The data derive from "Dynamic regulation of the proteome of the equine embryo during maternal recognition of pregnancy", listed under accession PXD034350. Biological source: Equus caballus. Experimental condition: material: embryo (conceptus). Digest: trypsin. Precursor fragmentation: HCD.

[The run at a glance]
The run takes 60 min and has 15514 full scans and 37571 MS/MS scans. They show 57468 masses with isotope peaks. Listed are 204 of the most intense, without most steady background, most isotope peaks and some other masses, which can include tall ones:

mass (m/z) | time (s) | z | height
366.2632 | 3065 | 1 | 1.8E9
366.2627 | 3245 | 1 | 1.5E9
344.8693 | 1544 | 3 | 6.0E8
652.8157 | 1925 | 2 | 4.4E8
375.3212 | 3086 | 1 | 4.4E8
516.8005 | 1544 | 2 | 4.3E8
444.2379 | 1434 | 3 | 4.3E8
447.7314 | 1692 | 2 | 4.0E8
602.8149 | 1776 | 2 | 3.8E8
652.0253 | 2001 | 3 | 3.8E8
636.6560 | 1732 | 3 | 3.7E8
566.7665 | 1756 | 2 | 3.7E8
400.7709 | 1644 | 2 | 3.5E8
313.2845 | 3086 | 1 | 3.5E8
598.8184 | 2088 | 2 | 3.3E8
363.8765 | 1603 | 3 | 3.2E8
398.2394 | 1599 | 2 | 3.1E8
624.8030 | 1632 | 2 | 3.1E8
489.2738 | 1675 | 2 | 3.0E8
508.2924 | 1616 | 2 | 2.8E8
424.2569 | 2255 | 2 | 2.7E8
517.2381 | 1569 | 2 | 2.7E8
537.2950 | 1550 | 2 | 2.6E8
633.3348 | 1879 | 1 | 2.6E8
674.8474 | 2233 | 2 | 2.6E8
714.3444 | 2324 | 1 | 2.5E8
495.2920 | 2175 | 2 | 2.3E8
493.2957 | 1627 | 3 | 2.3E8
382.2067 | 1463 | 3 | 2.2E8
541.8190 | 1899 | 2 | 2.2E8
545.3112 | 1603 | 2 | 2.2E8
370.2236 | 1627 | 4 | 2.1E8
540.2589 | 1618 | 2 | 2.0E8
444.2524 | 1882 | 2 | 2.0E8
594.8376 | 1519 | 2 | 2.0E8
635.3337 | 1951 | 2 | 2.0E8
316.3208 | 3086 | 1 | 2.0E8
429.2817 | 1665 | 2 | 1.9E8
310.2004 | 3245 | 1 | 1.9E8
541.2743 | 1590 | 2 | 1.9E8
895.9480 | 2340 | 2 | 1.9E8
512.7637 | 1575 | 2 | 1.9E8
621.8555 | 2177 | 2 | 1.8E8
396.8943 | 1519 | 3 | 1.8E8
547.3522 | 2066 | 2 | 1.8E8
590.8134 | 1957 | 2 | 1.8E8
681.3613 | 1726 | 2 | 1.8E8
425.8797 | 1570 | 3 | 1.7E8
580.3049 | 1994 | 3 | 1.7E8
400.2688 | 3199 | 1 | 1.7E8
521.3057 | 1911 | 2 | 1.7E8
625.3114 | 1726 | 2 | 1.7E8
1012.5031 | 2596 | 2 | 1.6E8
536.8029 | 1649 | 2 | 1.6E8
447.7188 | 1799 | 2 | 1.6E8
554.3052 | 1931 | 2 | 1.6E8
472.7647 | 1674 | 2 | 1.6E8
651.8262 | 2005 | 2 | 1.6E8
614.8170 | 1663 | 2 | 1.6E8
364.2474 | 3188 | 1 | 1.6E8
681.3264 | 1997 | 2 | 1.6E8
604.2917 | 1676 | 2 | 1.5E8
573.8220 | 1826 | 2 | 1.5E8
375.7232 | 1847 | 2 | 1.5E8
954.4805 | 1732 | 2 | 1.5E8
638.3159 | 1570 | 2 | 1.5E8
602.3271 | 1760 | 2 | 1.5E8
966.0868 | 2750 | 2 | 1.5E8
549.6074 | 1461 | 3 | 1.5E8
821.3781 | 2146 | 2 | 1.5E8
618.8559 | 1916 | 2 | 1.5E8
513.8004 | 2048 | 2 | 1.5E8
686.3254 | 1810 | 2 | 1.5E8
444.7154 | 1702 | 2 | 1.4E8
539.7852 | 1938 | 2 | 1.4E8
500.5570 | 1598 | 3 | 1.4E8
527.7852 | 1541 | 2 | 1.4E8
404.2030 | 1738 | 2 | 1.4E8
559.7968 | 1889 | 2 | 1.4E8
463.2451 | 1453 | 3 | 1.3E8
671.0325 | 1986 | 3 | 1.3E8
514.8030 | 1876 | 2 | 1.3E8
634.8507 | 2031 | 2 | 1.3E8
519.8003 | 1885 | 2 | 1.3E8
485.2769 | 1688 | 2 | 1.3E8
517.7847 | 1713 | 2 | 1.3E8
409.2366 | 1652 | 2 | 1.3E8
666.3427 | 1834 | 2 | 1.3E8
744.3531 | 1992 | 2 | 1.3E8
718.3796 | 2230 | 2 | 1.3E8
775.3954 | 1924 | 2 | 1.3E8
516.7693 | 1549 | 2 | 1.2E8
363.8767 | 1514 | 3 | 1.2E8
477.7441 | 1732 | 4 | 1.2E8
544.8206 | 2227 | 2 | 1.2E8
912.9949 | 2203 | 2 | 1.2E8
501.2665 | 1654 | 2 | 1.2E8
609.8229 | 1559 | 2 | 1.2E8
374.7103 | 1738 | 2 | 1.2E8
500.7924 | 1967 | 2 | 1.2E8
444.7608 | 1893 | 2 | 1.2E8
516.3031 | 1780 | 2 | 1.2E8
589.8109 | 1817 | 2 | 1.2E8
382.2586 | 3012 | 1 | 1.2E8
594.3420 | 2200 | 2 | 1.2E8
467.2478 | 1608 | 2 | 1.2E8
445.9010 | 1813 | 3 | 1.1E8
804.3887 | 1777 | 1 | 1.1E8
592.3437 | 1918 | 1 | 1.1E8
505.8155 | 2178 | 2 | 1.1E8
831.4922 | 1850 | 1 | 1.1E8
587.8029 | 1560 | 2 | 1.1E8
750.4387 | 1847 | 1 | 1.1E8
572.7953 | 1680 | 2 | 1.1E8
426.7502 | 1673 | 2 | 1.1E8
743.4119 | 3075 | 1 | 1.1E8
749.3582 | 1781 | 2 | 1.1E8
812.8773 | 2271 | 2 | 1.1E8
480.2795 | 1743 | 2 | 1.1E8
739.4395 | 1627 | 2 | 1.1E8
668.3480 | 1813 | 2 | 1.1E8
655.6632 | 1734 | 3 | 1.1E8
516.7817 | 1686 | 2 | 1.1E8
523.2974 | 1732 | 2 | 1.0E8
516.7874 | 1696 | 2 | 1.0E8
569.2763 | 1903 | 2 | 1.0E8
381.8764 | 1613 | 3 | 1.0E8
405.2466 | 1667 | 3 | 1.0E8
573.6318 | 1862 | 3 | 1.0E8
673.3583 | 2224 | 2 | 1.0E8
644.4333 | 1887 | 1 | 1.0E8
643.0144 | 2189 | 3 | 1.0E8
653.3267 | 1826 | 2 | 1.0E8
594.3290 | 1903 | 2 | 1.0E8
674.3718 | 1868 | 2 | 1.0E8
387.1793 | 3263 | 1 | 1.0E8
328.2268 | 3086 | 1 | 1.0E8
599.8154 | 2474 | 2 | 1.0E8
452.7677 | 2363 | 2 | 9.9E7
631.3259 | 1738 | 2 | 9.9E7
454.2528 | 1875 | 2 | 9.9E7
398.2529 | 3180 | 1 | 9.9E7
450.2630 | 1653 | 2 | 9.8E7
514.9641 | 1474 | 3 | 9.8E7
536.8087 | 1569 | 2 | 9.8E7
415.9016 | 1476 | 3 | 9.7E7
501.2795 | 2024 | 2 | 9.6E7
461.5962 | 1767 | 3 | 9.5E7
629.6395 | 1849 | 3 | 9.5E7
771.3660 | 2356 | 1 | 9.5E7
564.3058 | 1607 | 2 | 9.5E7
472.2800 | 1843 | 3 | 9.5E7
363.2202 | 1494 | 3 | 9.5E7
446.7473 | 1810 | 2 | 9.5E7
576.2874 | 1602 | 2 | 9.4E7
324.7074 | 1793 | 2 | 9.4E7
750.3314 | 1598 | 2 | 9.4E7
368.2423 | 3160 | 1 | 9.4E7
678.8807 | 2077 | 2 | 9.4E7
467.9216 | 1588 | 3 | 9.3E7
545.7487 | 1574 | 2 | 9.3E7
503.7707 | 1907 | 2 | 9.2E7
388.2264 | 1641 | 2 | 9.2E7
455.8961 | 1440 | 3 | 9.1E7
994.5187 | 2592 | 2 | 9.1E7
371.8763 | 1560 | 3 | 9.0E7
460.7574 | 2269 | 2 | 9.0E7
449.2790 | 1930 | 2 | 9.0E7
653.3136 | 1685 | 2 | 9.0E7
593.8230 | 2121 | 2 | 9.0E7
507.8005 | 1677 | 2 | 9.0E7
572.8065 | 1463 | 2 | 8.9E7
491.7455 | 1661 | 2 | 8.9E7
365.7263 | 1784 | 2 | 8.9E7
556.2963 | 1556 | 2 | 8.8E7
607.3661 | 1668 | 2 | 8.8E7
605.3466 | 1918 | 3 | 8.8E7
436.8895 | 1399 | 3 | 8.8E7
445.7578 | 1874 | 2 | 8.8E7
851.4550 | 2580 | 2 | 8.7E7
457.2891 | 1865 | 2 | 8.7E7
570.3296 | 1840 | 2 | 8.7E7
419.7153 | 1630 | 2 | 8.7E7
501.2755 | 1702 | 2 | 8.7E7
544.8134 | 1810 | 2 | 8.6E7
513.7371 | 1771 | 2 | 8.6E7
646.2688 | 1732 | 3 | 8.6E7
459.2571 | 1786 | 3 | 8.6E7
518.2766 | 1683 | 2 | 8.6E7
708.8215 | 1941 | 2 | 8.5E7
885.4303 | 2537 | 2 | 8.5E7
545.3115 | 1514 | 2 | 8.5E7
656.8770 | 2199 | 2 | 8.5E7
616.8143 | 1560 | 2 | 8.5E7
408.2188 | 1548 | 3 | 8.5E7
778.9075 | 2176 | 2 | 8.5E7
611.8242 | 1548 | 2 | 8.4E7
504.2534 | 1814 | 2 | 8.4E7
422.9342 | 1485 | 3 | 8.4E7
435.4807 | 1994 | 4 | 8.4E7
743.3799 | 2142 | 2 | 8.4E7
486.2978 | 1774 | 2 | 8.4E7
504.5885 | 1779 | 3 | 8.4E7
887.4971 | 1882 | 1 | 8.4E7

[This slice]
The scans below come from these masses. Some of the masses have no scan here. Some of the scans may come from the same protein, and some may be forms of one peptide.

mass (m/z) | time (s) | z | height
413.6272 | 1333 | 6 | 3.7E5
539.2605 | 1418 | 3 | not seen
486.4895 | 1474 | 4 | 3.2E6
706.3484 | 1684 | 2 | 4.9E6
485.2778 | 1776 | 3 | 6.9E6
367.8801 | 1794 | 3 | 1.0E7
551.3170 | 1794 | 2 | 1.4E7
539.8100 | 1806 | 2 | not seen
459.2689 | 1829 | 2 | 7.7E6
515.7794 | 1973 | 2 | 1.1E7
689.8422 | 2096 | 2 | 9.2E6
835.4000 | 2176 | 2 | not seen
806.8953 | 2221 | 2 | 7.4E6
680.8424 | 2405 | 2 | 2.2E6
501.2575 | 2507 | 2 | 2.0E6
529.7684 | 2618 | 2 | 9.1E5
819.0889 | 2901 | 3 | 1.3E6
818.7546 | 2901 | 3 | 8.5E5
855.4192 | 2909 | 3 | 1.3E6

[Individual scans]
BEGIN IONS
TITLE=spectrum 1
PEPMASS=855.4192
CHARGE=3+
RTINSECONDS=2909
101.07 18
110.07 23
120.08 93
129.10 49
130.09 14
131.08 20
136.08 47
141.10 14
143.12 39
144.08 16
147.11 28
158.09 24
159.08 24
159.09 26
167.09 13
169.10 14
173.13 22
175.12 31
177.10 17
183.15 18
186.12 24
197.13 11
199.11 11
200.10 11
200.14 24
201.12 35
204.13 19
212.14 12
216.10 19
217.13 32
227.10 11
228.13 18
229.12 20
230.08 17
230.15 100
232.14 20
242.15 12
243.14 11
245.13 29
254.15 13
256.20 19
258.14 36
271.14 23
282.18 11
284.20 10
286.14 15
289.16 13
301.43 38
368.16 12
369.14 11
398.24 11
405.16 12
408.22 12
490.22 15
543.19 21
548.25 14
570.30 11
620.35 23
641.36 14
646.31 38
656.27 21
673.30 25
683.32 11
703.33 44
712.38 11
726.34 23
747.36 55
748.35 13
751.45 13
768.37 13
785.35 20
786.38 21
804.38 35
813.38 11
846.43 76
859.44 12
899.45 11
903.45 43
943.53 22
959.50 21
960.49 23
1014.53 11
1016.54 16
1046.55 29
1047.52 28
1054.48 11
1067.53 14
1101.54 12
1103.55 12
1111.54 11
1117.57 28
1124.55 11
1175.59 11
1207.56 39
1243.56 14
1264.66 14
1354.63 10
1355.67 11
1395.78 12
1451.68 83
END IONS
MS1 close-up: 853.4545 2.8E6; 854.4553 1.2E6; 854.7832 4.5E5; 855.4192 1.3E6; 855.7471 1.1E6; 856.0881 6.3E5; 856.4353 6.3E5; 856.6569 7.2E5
Peaks accounted for: y1 +R (175.12), y2 +G (232.14), y4 +EE (490.22), y6 +GV (646.31), y7 +T (747.36), y8 +V (846.43), y9 +I (959.50), y10 +S (1046.55), y11 +A (1117.57), y12 +F (1264.66), b2 +KN (243.14), y1-NH3 (158.09), y5-H2O^2+ (286.14), internal VTG (258.14), Imm-F (120.08)
Candidate sequences:
  KNAADMVLLDDNFASIVTGVEEGR	fairly confident, 90%

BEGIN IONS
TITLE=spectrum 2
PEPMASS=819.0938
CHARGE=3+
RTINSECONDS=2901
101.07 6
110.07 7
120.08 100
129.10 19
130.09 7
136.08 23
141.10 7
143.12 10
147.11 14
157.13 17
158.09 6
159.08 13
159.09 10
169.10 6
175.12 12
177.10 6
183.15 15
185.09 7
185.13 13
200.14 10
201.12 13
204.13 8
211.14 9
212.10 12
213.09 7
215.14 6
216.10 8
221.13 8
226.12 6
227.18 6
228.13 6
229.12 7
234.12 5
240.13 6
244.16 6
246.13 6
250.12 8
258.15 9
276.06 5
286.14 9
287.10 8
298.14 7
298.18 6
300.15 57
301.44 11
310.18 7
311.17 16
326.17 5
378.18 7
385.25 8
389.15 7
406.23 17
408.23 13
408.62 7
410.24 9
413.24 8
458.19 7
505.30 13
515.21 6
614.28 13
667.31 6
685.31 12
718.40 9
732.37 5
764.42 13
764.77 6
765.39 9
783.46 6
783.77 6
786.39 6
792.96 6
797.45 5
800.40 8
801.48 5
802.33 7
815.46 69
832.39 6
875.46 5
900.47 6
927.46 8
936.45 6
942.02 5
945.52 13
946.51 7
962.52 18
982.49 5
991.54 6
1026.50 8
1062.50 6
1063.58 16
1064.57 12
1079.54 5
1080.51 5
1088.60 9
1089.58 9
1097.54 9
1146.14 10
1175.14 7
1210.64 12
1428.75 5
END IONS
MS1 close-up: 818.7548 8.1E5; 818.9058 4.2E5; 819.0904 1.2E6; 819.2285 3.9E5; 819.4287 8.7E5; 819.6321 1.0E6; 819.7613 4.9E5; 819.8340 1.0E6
Peaks accounted for: y1 +K (147.11), y4 +SAT (406.23), y5 +V (505.30), y7 +NV (718.40), y8 +P (815.46), y8^2+ (408.23), y9 +F (962.52), y10 +T (1063.58), y11 +F (1210.64), y13 +AF (1428.75), y14^2+ +V (764.42), b2 +AL (185.13), b3 +D (300.15), b4 +L (413.24), b11 (1026.50), b12 +A (1097.54), y1-H2O (129.10), y1-NH3 (130.09), y8-H2O (797.45), b12-H2O (1079.54), a2 (157.13), a4 (385.25), internal SA (159.08), internal LP-CO (183.15), internal PS (185.09), internal LD-CO (201.12), internal LP (211.14), internal PN (212.10), internal GVA (228.13), internal LD (229.12), internal VSA-H2O (240.13), internal VSA (258.15), internal EGV (286.14), internal LPS (298.18), internal PNV (311.17), internal DLP (326.17), internal PNVV (410.24), internal PSSGE (458.19), internal PSSGEG (515.21), Imm-F (120.08)
Candidate sequences:
  ALDLPSSGEGVAFFTFPNVVSATK selected as M+1	confident, 99%

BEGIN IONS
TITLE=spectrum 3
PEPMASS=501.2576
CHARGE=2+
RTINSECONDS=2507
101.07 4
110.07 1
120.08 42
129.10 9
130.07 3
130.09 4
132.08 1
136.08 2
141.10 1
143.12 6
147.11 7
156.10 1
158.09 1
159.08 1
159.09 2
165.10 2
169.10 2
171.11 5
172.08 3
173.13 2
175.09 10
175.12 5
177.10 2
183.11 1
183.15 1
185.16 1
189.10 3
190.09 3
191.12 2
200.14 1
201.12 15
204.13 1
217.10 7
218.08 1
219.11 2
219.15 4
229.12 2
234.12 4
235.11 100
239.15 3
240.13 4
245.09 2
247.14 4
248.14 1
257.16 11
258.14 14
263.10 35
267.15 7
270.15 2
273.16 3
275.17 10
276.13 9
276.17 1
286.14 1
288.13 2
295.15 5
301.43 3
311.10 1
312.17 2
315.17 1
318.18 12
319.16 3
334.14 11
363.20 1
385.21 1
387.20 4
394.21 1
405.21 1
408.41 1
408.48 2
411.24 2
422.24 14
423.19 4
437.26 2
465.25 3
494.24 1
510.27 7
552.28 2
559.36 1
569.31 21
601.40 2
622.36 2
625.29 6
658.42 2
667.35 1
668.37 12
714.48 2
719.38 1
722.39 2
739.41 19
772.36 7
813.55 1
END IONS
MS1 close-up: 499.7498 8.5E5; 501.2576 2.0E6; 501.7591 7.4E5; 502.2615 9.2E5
Peaks accounted for: y1 +K (147.11), y2 +Q (275.17), y3 +F (422.24), y4 +F (569.31), y5 +V (668.37), y6 +A (739.41), b2 +DF (263.10), b3 +A (334.14), y1-H2O (129.10), y1-NH3 (130.09), y2-H2O (257.16), y2-NH3 (258.14), y3-NH3 (405.21), y4-NH3 (552.28), y6-NH3 (722.39), b2-H2O (245.09), a2 (235.11), internal AV-CO (143.12), internal AV (171.11), internal FA-CO (191.12), internal FA (219.11), internal VF-CO (219.15), internal VF (247.14), internal FF-CO (267.15), internal FQ (276.13), internal FF (295.15), internal FAV (318.18), internal VFF (394.21), internal FAVF (465.25), Imm-Q (101.07), Imm-F (120.08)
Candidate sequences:
  DFAVFFQK	confident, 99%

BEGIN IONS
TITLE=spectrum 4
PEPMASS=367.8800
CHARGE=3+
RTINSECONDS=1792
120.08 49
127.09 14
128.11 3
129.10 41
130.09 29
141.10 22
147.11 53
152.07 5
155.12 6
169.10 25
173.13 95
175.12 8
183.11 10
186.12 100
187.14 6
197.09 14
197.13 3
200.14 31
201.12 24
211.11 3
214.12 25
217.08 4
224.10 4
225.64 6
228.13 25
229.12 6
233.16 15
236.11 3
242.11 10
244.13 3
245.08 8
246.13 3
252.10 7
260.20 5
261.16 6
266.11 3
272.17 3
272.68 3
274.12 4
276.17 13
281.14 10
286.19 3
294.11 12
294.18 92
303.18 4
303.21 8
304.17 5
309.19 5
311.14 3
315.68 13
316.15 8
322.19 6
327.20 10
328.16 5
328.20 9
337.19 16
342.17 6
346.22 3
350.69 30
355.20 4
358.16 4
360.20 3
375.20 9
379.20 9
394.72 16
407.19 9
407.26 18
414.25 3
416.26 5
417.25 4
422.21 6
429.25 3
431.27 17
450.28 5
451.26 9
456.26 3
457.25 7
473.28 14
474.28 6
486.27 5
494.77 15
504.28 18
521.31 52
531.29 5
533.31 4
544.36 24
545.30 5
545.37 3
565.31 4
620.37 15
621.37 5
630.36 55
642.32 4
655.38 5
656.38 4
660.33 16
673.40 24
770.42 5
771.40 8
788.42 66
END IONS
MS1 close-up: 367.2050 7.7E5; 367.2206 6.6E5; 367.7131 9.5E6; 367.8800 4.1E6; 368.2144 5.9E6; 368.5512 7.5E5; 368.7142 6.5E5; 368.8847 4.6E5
Peaks accounted for: y1 +K (147.11), y2 +R (303.21), y3 +Q (431.27), y4 +L (544.36), y4^2+ (272.68), y5 +E (673.40), y6 +D (788.42), y6^2+ (394.72), y7^2+ +L (451.26), y8^2+ +S (494.77), b2 +LS (201.12), y1-H2O (129.10), y1-NH3 (130.09), y2-NH3 (286.19), y3-NH3 (414.25), y5-H2O (655.38), y5-NH3 (656.38), y5-H2O^2+ (328.20), y6-H2O (770.42), y6-NH3 (771.40), b2-H2O (183.11), a2 (173.13), internal SLD (316.15), internal LDE (358.16)
Candidate sequences:
  LSLDELQRK	confident, 99%

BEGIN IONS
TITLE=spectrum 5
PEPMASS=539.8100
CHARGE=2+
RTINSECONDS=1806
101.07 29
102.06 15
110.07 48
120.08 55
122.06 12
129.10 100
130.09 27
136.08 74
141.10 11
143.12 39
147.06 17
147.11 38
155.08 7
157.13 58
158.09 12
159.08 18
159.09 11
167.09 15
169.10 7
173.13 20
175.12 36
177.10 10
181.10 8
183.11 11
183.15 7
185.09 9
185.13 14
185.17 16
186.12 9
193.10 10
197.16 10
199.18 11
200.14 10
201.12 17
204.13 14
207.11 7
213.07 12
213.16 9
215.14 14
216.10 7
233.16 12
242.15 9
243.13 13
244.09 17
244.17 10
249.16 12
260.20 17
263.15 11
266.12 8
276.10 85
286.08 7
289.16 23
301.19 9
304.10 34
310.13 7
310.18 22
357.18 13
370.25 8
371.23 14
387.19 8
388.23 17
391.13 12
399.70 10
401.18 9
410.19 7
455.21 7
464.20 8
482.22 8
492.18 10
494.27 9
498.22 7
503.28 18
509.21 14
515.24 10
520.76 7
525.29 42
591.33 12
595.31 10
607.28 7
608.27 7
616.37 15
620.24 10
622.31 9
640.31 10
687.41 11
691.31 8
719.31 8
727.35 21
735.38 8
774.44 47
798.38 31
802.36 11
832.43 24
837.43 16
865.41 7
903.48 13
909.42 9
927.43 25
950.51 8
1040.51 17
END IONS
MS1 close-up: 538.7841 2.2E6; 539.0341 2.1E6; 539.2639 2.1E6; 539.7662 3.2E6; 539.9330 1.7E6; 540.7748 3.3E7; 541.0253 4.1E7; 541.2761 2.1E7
Peaks accounted for: y1 +K (147.11), y2 +Y (310.18), y4 +GD (482.22), y5 +L (595.31), y7 +LE (837.43), y8 +I (950.51), y1-H2O (129.10), y1-NH3 (130.09), Imm-E (102.06), Imm-Y (136.08)
Candidate sequences:
  KILELGDYK	fairly confident, 90%
Probably co-isolated: ALQDAGHQVTVLEASDHVGGR, charge 4, m/z 540.77; its peaks: y1 (175.12), b2 (185.13), y3 (289.16), y5 (525.29), y6 (640.31), y7 (727.35), y8 (798.38), y9 (927.43), y10 (1040.51)

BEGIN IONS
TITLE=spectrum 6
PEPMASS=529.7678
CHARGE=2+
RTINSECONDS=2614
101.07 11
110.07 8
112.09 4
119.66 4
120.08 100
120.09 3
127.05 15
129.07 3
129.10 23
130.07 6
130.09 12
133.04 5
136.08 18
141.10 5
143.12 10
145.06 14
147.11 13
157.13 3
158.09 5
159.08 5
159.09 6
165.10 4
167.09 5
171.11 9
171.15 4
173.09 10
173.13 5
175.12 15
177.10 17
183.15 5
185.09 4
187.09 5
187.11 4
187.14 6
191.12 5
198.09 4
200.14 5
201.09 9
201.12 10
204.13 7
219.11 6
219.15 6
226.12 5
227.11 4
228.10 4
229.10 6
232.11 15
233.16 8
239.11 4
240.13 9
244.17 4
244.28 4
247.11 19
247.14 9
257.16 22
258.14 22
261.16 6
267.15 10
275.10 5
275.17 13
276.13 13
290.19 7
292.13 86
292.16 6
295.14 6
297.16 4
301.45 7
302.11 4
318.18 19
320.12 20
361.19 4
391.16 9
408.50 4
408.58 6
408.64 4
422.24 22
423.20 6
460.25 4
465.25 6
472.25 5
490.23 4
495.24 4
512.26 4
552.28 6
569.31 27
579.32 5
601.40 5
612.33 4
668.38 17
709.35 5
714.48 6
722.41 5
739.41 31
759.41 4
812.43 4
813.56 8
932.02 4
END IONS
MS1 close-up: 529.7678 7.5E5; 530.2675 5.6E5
Peaks accounted for: y1 +K (147.11), y2 +Q (275.17), y3 +F (422.24), y4 +F (569.31), y5 +V (668.38), y6 +A (739.41), b2 +(cam)-DF (320.12), b3 +A (391.16), b4 +V (490.23), y1-H2O (129.10), y1-NH3 (130.09), y2-H2O (257.16), y2-NH3 (258.14), y4-NH3 (552.28), b2-H2O (302.11), a1 (145.06), a2 (292.13), internal AV-CO (143.12), internal AV (171.11), internal FA-CO (191.12), internal FA (219.11), internal VF-CO (219.15), internal VF (247.14), internal FF-CO (267.15), internal FQ (276.13), internal FF (295.14), internal FAV (318.18), internal FAVF (465.25), Imm-Q (101.07), Imm-F (120.08)
Candidate sequences:
  (cam)-DFAVFFQK	tentative, 50%
  D(cam)FAVFFQK	doubtful, 25%

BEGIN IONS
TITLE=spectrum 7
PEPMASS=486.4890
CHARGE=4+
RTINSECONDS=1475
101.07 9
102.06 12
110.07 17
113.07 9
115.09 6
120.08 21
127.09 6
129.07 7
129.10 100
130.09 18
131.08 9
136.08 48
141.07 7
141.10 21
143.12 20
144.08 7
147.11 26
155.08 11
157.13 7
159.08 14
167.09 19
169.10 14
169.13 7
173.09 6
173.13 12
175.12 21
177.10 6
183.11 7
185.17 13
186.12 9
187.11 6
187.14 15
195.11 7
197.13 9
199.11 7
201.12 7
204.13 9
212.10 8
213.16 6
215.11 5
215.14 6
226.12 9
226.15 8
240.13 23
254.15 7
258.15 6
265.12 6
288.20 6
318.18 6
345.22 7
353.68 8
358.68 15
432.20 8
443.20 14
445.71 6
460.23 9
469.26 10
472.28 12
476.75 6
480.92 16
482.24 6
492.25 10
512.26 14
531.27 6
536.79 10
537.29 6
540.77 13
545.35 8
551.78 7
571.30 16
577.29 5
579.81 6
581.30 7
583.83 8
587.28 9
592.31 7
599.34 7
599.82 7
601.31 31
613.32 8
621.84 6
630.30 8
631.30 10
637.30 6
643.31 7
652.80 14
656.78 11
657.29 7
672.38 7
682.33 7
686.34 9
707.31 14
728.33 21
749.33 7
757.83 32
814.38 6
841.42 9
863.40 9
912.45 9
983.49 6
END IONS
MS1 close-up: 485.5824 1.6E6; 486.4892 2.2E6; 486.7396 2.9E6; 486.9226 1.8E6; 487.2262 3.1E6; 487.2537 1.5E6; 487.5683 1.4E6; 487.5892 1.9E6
Peaks accounted for: y1 +K (147.11), y2^2+ +N (131.08), y3 +G (318.18), y4 +H(cam) (512.26), y6 +SE (728.33), y7 +I (841.42), y8 +A (912.45), y9 +A (983.49), y9^2+ (492.25), y10^2+ +P (540.77), b5 (443.20), b6 +K (571.30), b8 +YE (863.40), b8^2+ (432.20), b11^2+ +PAA (551.78), y1-H2O (129.10), y1-NH3 (130.09), b7-H2O^2+ (358.68), b13-NH3^2+ (643.31), a3 (144.08), prec-NH3^4+ (482.24), internal PAA (240.13), Imm-E (102.06), Imm-H (110.07), Imm-Y (136.08)
Candidate sequences:
  GGGRDKYEPAAISEH(cam)GNK	fairly confident, 85%

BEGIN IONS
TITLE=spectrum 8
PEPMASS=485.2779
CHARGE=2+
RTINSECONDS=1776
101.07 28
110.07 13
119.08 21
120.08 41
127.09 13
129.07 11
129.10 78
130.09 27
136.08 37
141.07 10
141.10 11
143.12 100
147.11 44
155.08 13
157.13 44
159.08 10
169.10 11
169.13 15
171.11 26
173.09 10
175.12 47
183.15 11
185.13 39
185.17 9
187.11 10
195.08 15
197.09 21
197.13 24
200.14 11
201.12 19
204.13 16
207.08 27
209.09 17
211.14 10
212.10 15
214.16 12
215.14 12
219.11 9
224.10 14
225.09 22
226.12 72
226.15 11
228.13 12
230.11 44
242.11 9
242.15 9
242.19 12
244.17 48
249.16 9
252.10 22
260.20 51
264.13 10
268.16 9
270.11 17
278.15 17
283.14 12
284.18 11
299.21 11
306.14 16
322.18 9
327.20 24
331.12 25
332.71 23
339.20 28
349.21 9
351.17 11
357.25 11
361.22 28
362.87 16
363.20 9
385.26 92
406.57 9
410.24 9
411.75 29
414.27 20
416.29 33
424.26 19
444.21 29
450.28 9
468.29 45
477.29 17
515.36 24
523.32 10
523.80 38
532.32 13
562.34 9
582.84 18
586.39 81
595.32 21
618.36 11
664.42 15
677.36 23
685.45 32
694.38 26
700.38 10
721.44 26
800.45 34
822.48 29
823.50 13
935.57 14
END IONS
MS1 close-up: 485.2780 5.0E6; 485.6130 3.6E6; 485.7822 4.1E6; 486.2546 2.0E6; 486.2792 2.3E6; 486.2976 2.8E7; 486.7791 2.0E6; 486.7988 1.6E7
Peaks accounted for: none made
Candidate sequences: no peptide assigned

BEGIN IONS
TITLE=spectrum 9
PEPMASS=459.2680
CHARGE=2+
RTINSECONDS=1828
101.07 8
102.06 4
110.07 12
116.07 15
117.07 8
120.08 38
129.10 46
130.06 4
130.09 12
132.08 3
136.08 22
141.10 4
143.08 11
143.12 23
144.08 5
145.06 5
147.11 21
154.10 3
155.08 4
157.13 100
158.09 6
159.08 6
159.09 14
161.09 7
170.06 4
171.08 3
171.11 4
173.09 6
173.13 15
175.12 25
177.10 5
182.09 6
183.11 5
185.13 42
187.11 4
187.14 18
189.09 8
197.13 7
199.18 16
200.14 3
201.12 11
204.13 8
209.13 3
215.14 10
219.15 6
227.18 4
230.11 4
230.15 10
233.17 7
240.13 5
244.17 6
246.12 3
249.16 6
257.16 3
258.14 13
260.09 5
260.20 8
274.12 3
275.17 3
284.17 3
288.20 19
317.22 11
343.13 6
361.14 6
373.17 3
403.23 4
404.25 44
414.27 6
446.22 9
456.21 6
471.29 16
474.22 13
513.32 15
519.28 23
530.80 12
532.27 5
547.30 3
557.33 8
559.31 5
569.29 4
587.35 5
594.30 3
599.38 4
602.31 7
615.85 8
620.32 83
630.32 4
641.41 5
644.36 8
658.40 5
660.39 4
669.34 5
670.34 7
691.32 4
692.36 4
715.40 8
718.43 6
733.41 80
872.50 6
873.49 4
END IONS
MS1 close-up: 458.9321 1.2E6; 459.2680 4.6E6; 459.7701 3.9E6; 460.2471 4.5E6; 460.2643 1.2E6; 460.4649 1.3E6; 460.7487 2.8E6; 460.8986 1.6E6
Peaks accounted for: y1 +K (147.11), y2 +L (260.20), y3 +G (317.22), y4 +S (404.25), y5 +D (519.28), y6 +T (620.32), y7 +I (733.41), b2 +AL (185.13), y1-H2O (129.10), y1-NH3 (130.09), y6-H2O (602.31), y7-H2O (715.40), a2 (157.13), internal SGL-H2O (240.13), internal SGL (258.14), internal DSG (260.09), internal TDSG (361.14), internal DSGL (373.17)
Candidate sequences:
  ALITDSGLK	confident, 99%

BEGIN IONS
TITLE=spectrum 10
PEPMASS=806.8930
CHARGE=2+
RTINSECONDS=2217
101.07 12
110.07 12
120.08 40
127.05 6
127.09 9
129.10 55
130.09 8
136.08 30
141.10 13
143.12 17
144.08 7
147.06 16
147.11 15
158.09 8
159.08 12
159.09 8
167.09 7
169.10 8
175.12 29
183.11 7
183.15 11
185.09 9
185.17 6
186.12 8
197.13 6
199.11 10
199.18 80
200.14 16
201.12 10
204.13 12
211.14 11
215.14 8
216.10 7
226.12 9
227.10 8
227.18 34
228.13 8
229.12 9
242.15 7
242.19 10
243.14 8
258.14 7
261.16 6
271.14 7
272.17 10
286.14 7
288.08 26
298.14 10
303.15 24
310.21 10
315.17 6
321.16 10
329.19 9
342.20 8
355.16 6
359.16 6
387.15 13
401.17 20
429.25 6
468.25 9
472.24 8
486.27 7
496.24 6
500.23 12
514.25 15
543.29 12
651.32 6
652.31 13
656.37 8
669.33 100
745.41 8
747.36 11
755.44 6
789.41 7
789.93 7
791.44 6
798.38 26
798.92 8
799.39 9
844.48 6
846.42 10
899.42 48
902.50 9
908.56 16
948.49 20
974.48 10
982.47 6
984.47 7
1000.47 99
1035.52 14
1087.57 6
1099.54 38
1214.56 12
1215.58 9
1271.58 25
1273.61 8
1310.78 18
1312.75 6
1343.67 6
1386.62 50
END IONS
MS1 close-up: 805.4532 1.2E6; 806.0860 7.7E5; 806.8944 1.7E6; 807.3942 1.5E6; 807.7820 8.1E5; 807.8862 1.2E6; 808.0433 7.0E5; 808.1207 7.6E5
Peaks accounted for: y1 +R (175.12), y5 (669.33), y6 +E (798.38), y7 +T (899.42), y8 +T (1000.47), y9 +V (1099.54), y10 +D (1214.56), y11 +G (1271.58), y12 +D (1386.62), b2 +LL (227.18), b3 +D (342.20), b5 +GD (514.25), y1-NH3 (158.09), y5-H2O (651.32), y5-NH3 (652.31), y8-H2O (982.47), b5-H2O (496.24), a2 (199.18), internal VT-H2O (183.11), internal PS (185.09), internal EP-CO (199.11), internal VT (201.12), internal EP (227.10), internal LD (229.12), internal LDG (286.14), internal DGD (288.08), internal DGDV (387.15), internal LDGD (401.17), Imm-F (120.08), Imm-Y (136.08)
Candidate sequences:
  LLDGDVTTEPSYFR	confident, 99%

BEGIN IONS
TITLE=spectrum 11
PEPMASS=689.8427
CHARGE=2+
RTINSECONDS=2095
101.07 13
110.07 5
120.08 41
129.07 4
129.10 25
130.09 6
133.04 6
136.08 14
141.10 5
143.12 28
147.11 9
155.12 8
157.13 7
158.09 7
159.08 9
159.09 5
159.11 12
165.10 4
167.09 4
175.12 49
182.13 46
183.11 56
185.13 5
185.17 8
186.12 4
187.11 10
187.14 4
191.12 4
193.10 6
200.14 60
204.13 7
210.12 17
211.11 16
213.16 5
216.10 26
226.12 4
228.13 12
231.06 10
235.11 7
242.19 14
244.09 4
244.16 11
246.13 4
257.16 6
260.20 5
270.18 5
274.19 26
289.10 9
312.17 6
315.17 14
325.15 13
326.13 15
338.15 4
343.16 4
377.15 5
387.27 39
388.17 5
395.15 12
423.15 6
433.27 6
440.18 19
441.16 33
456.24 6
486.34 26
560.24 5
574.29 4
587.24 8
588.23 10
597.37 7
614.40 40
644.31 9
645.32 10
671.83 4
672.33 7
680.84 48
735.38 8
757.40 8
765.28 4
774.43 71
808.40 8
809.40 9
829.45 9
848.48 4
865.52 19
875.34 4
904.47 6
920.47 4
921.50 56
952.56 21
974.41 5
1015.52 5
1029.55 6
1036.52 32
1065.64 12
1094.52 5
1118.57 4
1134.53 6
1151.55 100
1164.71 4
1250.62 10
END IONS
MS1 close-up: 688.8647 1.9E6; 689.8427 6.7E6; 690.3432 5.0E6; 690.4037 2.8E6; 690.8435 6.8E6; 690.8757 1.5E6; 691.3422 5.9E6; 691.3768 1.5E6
Peaks accounted for: y1 +R (175.12), y2 +V (274.19), y3 +I (387.27), y4 +V (486.34), y5 +Q (614.40), y6 +C(cam) (774.43), y7 +F (921.50), y8 +D (1036.52), y9 +D (1151.55), y10 +V (1250.62), b2 +QV (228.13), b3 +D (343.16), b6 +DFC(cam) (765.28), y1-NH3 (158.09), y2-NH3 (257.16), y5-NH3 (597.37), y6-NH3 (757.40), y7-NH3 (904.47), y9-NH3 (1134.53), b2-H2O (210.12), b2-NH3 (211.11), b3-H2O (325.15), b3-NH3 (326.13), b4-H2O (440.18), b4-NH3 (441.16), b5-H2O (587.24), b5-NH3 (588.23), b7-H2O (875.34), b8-H2O (974.41), a1 (101.07), a2 (200.14), a3 (315.17), prec-H2O^2+ (680.84), internal VI-CO (185.17), internal VI (213.16), internal DD (231.06), internal C(cam)Q (289.10), internal C(cam)QV (388.17), Imm-F (120.08), Imm-C(cam) (133.04)
Candidate sequences:
  QVDDFC(cam)QVIVR	confident, 99%

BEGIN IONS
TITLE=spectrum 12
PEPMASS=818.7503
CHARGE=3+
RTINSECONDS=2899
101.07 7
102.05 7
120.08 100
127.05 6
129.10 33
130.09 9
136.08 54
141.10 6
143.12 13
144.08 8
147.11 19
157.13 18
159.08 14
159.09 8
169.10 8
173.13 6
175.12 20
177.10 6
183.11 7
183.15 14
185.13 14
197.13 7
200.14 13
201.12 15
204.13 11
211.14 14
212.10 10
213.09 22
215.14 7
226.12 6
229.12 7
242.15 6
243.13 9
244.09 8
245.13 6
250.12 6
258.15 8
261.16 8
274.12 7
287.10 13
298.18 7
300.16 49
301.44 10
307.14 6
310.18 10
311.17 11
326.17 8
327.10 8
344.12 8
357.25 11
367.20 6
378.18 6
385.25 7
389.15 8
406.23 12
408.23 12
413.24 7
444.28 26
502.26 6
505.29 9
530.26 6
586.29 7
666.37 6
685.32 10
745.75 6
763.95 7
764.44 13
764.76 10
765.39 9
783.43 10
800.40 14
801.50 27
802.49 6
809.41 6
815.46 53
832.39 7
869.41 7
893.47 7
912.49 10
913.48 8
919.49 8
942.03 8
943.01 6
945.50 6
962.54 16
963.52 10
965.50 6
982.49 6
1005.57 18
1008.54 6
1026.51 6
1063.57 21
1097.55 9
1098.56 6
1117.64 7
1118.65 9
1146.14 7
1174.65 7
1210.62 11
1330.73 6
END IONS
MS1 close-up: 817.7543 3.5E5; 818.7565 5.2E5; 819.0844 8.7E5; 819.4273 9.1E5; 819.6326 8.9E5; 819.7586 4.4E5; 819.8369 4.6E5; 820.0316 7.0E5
Peaks accounted for: y1 +K (147.11), y4 +SAT (406.23), y5 +V (505.29), y8 +PNV (815.46), y8^2+ (408.23), y9 +F (962.54), y10 +T (1063.57), y11 +F (1210.62), b2 +AL (185.13), b3 +D (300.16), b4 +L (413.24), b11 (1026.51), b12 +A (1097.55), y1-H2O (129.10), y1-NH3 (130.09), y9-NH3 (945.50), a2 (157.13), a4 (385.25), internal GEG (244.09), internal VSA (258.15), internal LPS (298.18), internal PNV (311.17), internal DLP (326.17), Imm-E (102.05), Imm-F (120.08)
Candidate sequences:
  ALDLPSSGEGVAFFTFPNVVSATK	fairly confident, 90%

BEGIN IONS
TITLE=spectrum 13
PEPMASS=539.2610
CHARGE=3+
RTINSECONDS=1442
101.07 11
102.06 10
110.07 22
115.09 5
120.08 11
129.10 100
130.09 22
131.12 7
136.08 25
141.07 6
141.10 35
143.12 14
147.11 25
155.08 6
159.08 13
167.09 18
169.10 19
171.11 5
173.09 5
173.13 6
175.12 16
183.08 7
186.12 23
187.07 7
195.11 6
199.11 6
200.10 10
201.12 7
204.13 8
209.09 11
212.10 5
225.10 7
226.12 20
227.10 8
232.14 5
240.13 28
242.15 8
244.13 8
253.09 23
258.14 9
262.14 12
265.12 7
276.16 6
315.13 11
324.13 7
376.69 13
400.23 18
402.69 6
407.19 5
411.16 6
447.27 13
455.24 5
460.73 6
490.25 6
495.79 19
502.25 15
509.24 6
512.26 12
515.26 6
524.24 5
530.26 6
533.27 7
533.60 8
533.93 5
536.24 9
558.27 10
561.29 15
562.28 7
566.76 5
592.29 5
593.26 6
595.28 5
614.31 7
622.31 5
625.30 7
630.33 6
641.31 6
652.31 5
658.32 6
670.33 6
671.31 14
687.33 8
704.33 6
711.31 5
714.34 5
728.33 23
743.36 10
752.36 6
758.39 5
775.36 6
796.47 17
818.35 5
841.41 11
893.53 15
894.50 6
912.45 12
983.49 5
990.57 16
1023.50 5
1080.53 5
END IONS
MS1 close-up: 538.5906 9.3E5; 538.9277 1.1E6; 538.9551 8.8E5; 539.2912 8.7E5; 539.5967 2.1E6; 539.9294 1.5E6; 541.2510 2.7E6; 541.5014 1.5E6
Peaks accounted for: y1 +K (147.11), y4 +H(cam)GN (512.26), y6 +SE (728.33), y7 +I (841.41), y8 +A (912.45), y9 +A (983.49), y10 +P (1080.53), b2 +DK (244.13), b3 +Y (407.19), b4 +E (536.24), b6 +PA (704.33), b7 +A (775.36), y1-H2O (129.10), y1-NH3 (130.09), y6-NH3 (711.31), b2-H2O (226.12), b2-NH3 (227.10), internal PAA (240.13), internal SEH(cam) (411.16), internal ISEH(cam) (524.24), Imm-E (102.06), Imm-H (110.07), Imm-Y (136.08)
Candidate sequences:
  DKYEPAAISEH(cam)GNK	tentative, 45%
  DKYEPAAISE(cam)HGNK	doubtful, 25%

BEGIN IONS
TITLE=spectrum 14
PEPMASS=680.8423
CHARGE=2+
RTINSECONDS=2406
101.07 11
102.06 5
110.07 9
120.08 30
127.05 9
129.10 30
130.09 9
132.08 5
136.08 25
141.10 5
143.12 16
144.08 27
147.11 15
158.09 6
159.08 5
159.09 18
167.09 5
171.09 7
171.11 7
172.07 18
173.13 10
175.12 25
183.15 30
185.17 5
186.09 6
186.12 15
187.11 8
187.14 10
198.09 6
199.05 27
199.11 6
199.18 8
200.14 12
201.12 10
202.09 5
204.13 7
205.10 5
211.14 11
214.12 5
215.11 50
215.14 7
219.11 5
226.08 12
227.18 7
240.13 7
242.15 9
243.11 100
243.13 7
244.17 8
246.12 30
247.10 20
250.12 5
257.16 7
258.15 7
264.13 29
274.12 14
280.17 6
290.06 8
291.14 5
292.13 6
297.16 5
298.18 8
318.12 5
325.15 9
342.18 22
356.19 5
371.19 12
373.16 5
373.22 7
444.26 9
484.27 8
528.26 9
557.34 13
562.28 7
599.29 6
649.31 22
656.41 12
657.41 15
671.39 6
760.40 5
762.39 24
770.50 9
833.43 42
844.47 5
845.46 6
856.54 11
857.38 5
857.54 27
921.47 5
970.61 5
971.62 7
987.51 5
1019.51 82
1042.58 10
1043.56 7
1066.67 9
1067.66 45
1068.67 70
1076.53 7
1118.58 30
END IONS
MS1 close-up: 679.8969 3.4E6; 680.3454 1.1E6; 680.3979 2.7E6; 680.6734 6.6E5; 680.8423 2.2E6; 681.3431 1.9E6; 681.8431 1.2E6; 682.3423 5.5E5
Peaks accounted for: y1 +R (175.12), y4 +NLC(cam) (562.28), y5 +S (649.31), y6 +L (762.39), y7 +A (833.43), y8 +W (1019.51), y9 +V (1118.58), b1 +(cam)-N (172.07), b2 +A (243.11), b3 +V (342.18), b4 +W (528.26), b5 +A (599.29), y1-NH3 (158.09), y2-NH3 (318.12), b2-NH3 (226.08), b3-NH3 (325.15), a1 (144.08), a2 (215.11), Imm-W (159.09)
Candidate sequences:
  (cam)-NAVWALSNLC(cam)R	fairly confident, 90%

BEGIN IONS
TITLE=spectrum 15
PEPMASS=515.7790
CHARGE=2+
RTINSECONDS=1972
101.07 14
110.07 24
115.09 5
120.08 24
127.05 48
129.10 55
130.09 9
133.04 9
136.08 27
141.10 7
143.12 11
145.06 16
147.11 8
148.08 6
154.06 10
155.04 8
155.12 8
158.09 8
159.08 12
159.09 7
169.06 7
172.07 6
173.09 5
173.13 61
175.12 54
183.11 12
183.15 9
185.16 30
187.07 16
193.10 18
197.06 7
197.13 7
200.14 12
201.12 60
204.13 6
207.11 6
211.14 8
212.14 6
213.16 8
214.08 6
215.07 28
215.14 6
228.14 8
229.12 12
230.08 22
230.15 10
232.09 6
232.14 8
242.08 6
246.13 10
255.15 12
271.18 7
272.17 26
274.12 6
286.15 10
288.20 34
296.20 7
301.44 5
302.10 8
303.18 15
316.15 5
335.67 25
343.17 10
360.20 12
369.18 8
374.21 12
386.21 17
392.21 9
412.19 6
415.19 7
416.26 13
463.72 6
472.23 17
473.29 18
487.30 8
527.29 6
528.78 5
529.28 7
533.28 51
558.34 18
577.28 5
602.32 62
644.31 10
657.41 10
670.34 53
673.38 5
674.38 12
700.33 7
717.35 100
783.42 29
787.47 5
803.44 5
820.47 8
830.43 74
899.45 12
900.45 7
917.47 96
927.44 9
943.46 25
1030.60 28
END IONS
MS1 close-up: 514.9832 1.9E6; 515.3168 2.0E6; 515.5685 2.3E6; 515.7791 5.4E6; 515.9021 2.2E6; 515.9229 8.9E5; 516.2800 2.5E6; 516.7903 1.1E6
Relative to scan 4, the neutral mass is about 71.07 Da lighter. Shared peaks include scan 4's b2. Moved by the same mass: that scan's y5 to 602.32 (y4 here), y6 to 717.35 (y5 here).
Peaks accounted for: y1 +R (175.12), y2 +Q (303.18), y3 +L (416.26), y4 +E(cam) (602.32), y5 +D (717.35), y6 +L (830.43), y7 +S (917.47), b2 +LS (201.12), y1-NH3 (158.09), y2-NH3 (286.15), y5-NH3 (700.33), y7-H2O (899.45), y7-NH3 (900.45), b2-H2O (183.11), b3-H2O (296.20), a2 (173.13), Imm-Q (101.07)
Candidate sequences:
  LSLDE(cam)LQR	leaning, 70%

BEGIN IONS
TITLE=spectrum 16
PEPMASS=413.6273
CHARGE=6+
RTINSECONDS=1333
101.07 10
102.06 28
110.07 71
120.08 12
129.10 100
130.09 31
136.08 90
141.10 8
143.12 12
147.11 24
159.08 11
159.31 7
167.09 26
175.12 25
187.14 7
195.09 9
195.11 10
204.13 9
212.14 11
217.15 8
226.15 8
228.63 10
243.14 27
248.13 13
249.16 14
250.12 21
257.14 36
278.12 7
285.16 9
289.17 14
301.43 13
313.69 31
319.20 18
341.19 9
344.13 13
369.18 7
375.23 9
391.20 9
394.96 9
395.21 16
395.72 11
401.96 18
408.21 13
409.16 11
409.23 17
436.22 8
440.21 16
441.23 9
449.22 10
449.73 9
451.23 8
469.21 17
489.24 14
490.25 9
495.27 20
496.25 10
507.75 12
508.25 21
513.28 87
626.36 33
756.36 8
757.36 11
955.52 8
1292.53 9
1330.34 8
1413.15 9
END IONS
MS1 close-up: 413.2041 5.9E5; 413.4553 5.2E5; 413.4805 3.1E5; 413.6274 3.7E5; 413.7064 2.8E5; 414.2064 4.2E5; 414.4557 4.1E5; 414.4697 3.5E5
Peaks accounted for: none made
Candidate sequences: not identified

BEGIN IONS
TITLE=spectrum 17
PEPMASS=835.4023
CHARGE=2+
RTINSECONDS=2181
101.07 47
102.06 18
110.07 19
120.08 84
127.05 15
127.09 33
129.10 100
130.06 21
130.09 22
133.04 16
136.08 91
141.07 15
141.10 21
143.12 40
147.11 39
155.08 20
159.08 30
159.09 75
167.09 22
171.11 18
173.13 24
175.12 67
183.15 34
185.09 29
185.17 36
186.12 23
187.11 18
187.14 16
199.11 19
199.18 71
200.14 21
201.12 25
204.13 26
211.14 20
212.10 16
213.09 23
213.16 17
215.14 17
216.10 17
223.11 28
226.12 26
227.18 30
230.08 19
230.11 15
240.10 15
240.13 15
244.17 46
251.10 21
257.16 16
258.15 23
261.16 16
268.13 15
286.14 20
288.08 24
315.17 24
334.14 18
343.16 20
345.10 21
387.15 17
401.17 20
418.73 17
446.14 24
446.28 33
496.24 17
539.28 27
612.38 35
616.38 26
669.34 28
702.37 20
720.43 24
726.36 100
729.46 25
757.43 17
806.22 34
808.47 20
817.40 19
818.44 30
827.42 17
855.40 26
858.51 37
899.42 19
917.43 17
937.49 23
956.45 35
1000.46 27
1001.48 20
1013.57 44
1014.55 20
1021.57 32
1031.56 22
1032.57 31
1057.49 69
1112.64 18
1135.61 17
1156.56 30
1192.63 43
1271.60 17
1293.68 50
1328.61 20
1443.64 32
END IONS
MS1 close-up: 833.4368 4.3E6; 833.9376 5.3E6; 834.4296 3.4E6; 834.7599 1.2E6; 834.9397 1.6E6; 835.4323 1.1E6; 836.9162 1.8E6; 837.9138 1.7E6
Relative to scan 10, this peptide measures about 57.02 Da heavier. The peaks in common include that scan's b2, y1 and y5. Moved by the same mass: that scan's y6 to 855.40, y7 to 956.45, y8 to 1057.49, y9 to 1156.56, y10 to 1271.60.
Peaks accounted for: y1 +R (175.12), y5 (669.34), y6 +E(cam) (855.40), y7 +T (956.45), y8 +T (1057.49), y9 +V (1156.56), y10 +D (1271.60), y11 +G (1328.61), y12 +D (1443.64), b2 +LL (227.18), b9 (1001.48), b5-H2O (496.24), a2 (199.18), internal LDG (286.14), internal DGD (288.08), internal DGDV (387.15), internal LDGD (401.17), Imm-F (120.08), Imm-Y (136.08)
Candidate sequences:
  LLDGDVTTE(cam)PSYFR	leaning, 75%

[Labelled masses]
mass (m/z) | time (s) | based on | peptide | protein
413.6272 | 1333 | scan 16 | unknown | -
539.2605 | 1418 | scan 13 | DKYEPAAISEH(cam)GNK (only a guess) | ATP1A1, if the peptide is right
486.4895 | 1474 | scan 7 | GGGRDKYEPAAISEH(cam)GNK | ATP1A1
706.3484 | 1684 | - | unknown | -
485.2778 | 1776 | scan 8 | unknown | -
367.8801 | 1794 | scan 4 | LSLDELQRK | ATP1A1
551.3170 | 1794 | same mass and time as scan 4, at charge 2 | LSLDELQRK | ATP1A1
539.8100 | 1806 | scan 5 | KILELGDYK | CDH1
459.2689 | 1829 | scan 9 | ALITDSGLK | SUCLA2
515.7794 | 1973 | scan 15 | LSLDE(cam)LQR (uncertain) | ATP1A1, if the peptide is right
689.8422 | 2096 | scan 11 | QVDDFC(cam)QVIVR | CPVL
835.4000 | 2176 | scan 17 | LLDGDVTTE(cam)PSYFR (uncertain) | CPVL, if the peptide is right
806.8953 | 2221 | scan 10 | LLDGDVTTEPSYFR | CPVL
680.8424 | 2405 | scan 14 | (cam)-NAVWALSNLC(cam)R | KPNA6
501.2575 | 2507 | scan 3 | DFAVFFQK | LETM1
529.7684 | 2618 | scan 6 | (cam)-DFAVFFQK (only a guess) | LETM1, if the peptide is right
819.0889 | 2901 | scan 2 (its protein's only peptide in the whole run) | ALDLPSSGEGVAFFTFPNVVSATK selected as M+1 | HMOX1 (rests on one peptide)
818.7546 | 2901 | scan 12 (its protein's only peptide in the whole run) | ALDLPSSGEGVAFFTFPNVVSATK | HMOX1 (rests on one peptide)
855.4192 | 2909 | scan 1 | KNAADMVLLDDNFASIVTGVEEGR | a variant or close relative of ATP1A1

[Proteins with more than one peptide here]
- Scans 1, 4 and 7: 3 peptides of Sodium/potassium-transporting ATPase subunit alpha-1 (ATP1A1, P18907) or of its close relatives. Scans 13 and 15 may belong here too.
- Scans 10 and 11: 2 peptides of Probable serine carboxypeptidase CPVL (CPVL, F6R5V4). These scans cover residues 376-389 and 517-527 of its 557 residues. Scan 17 may belong here too.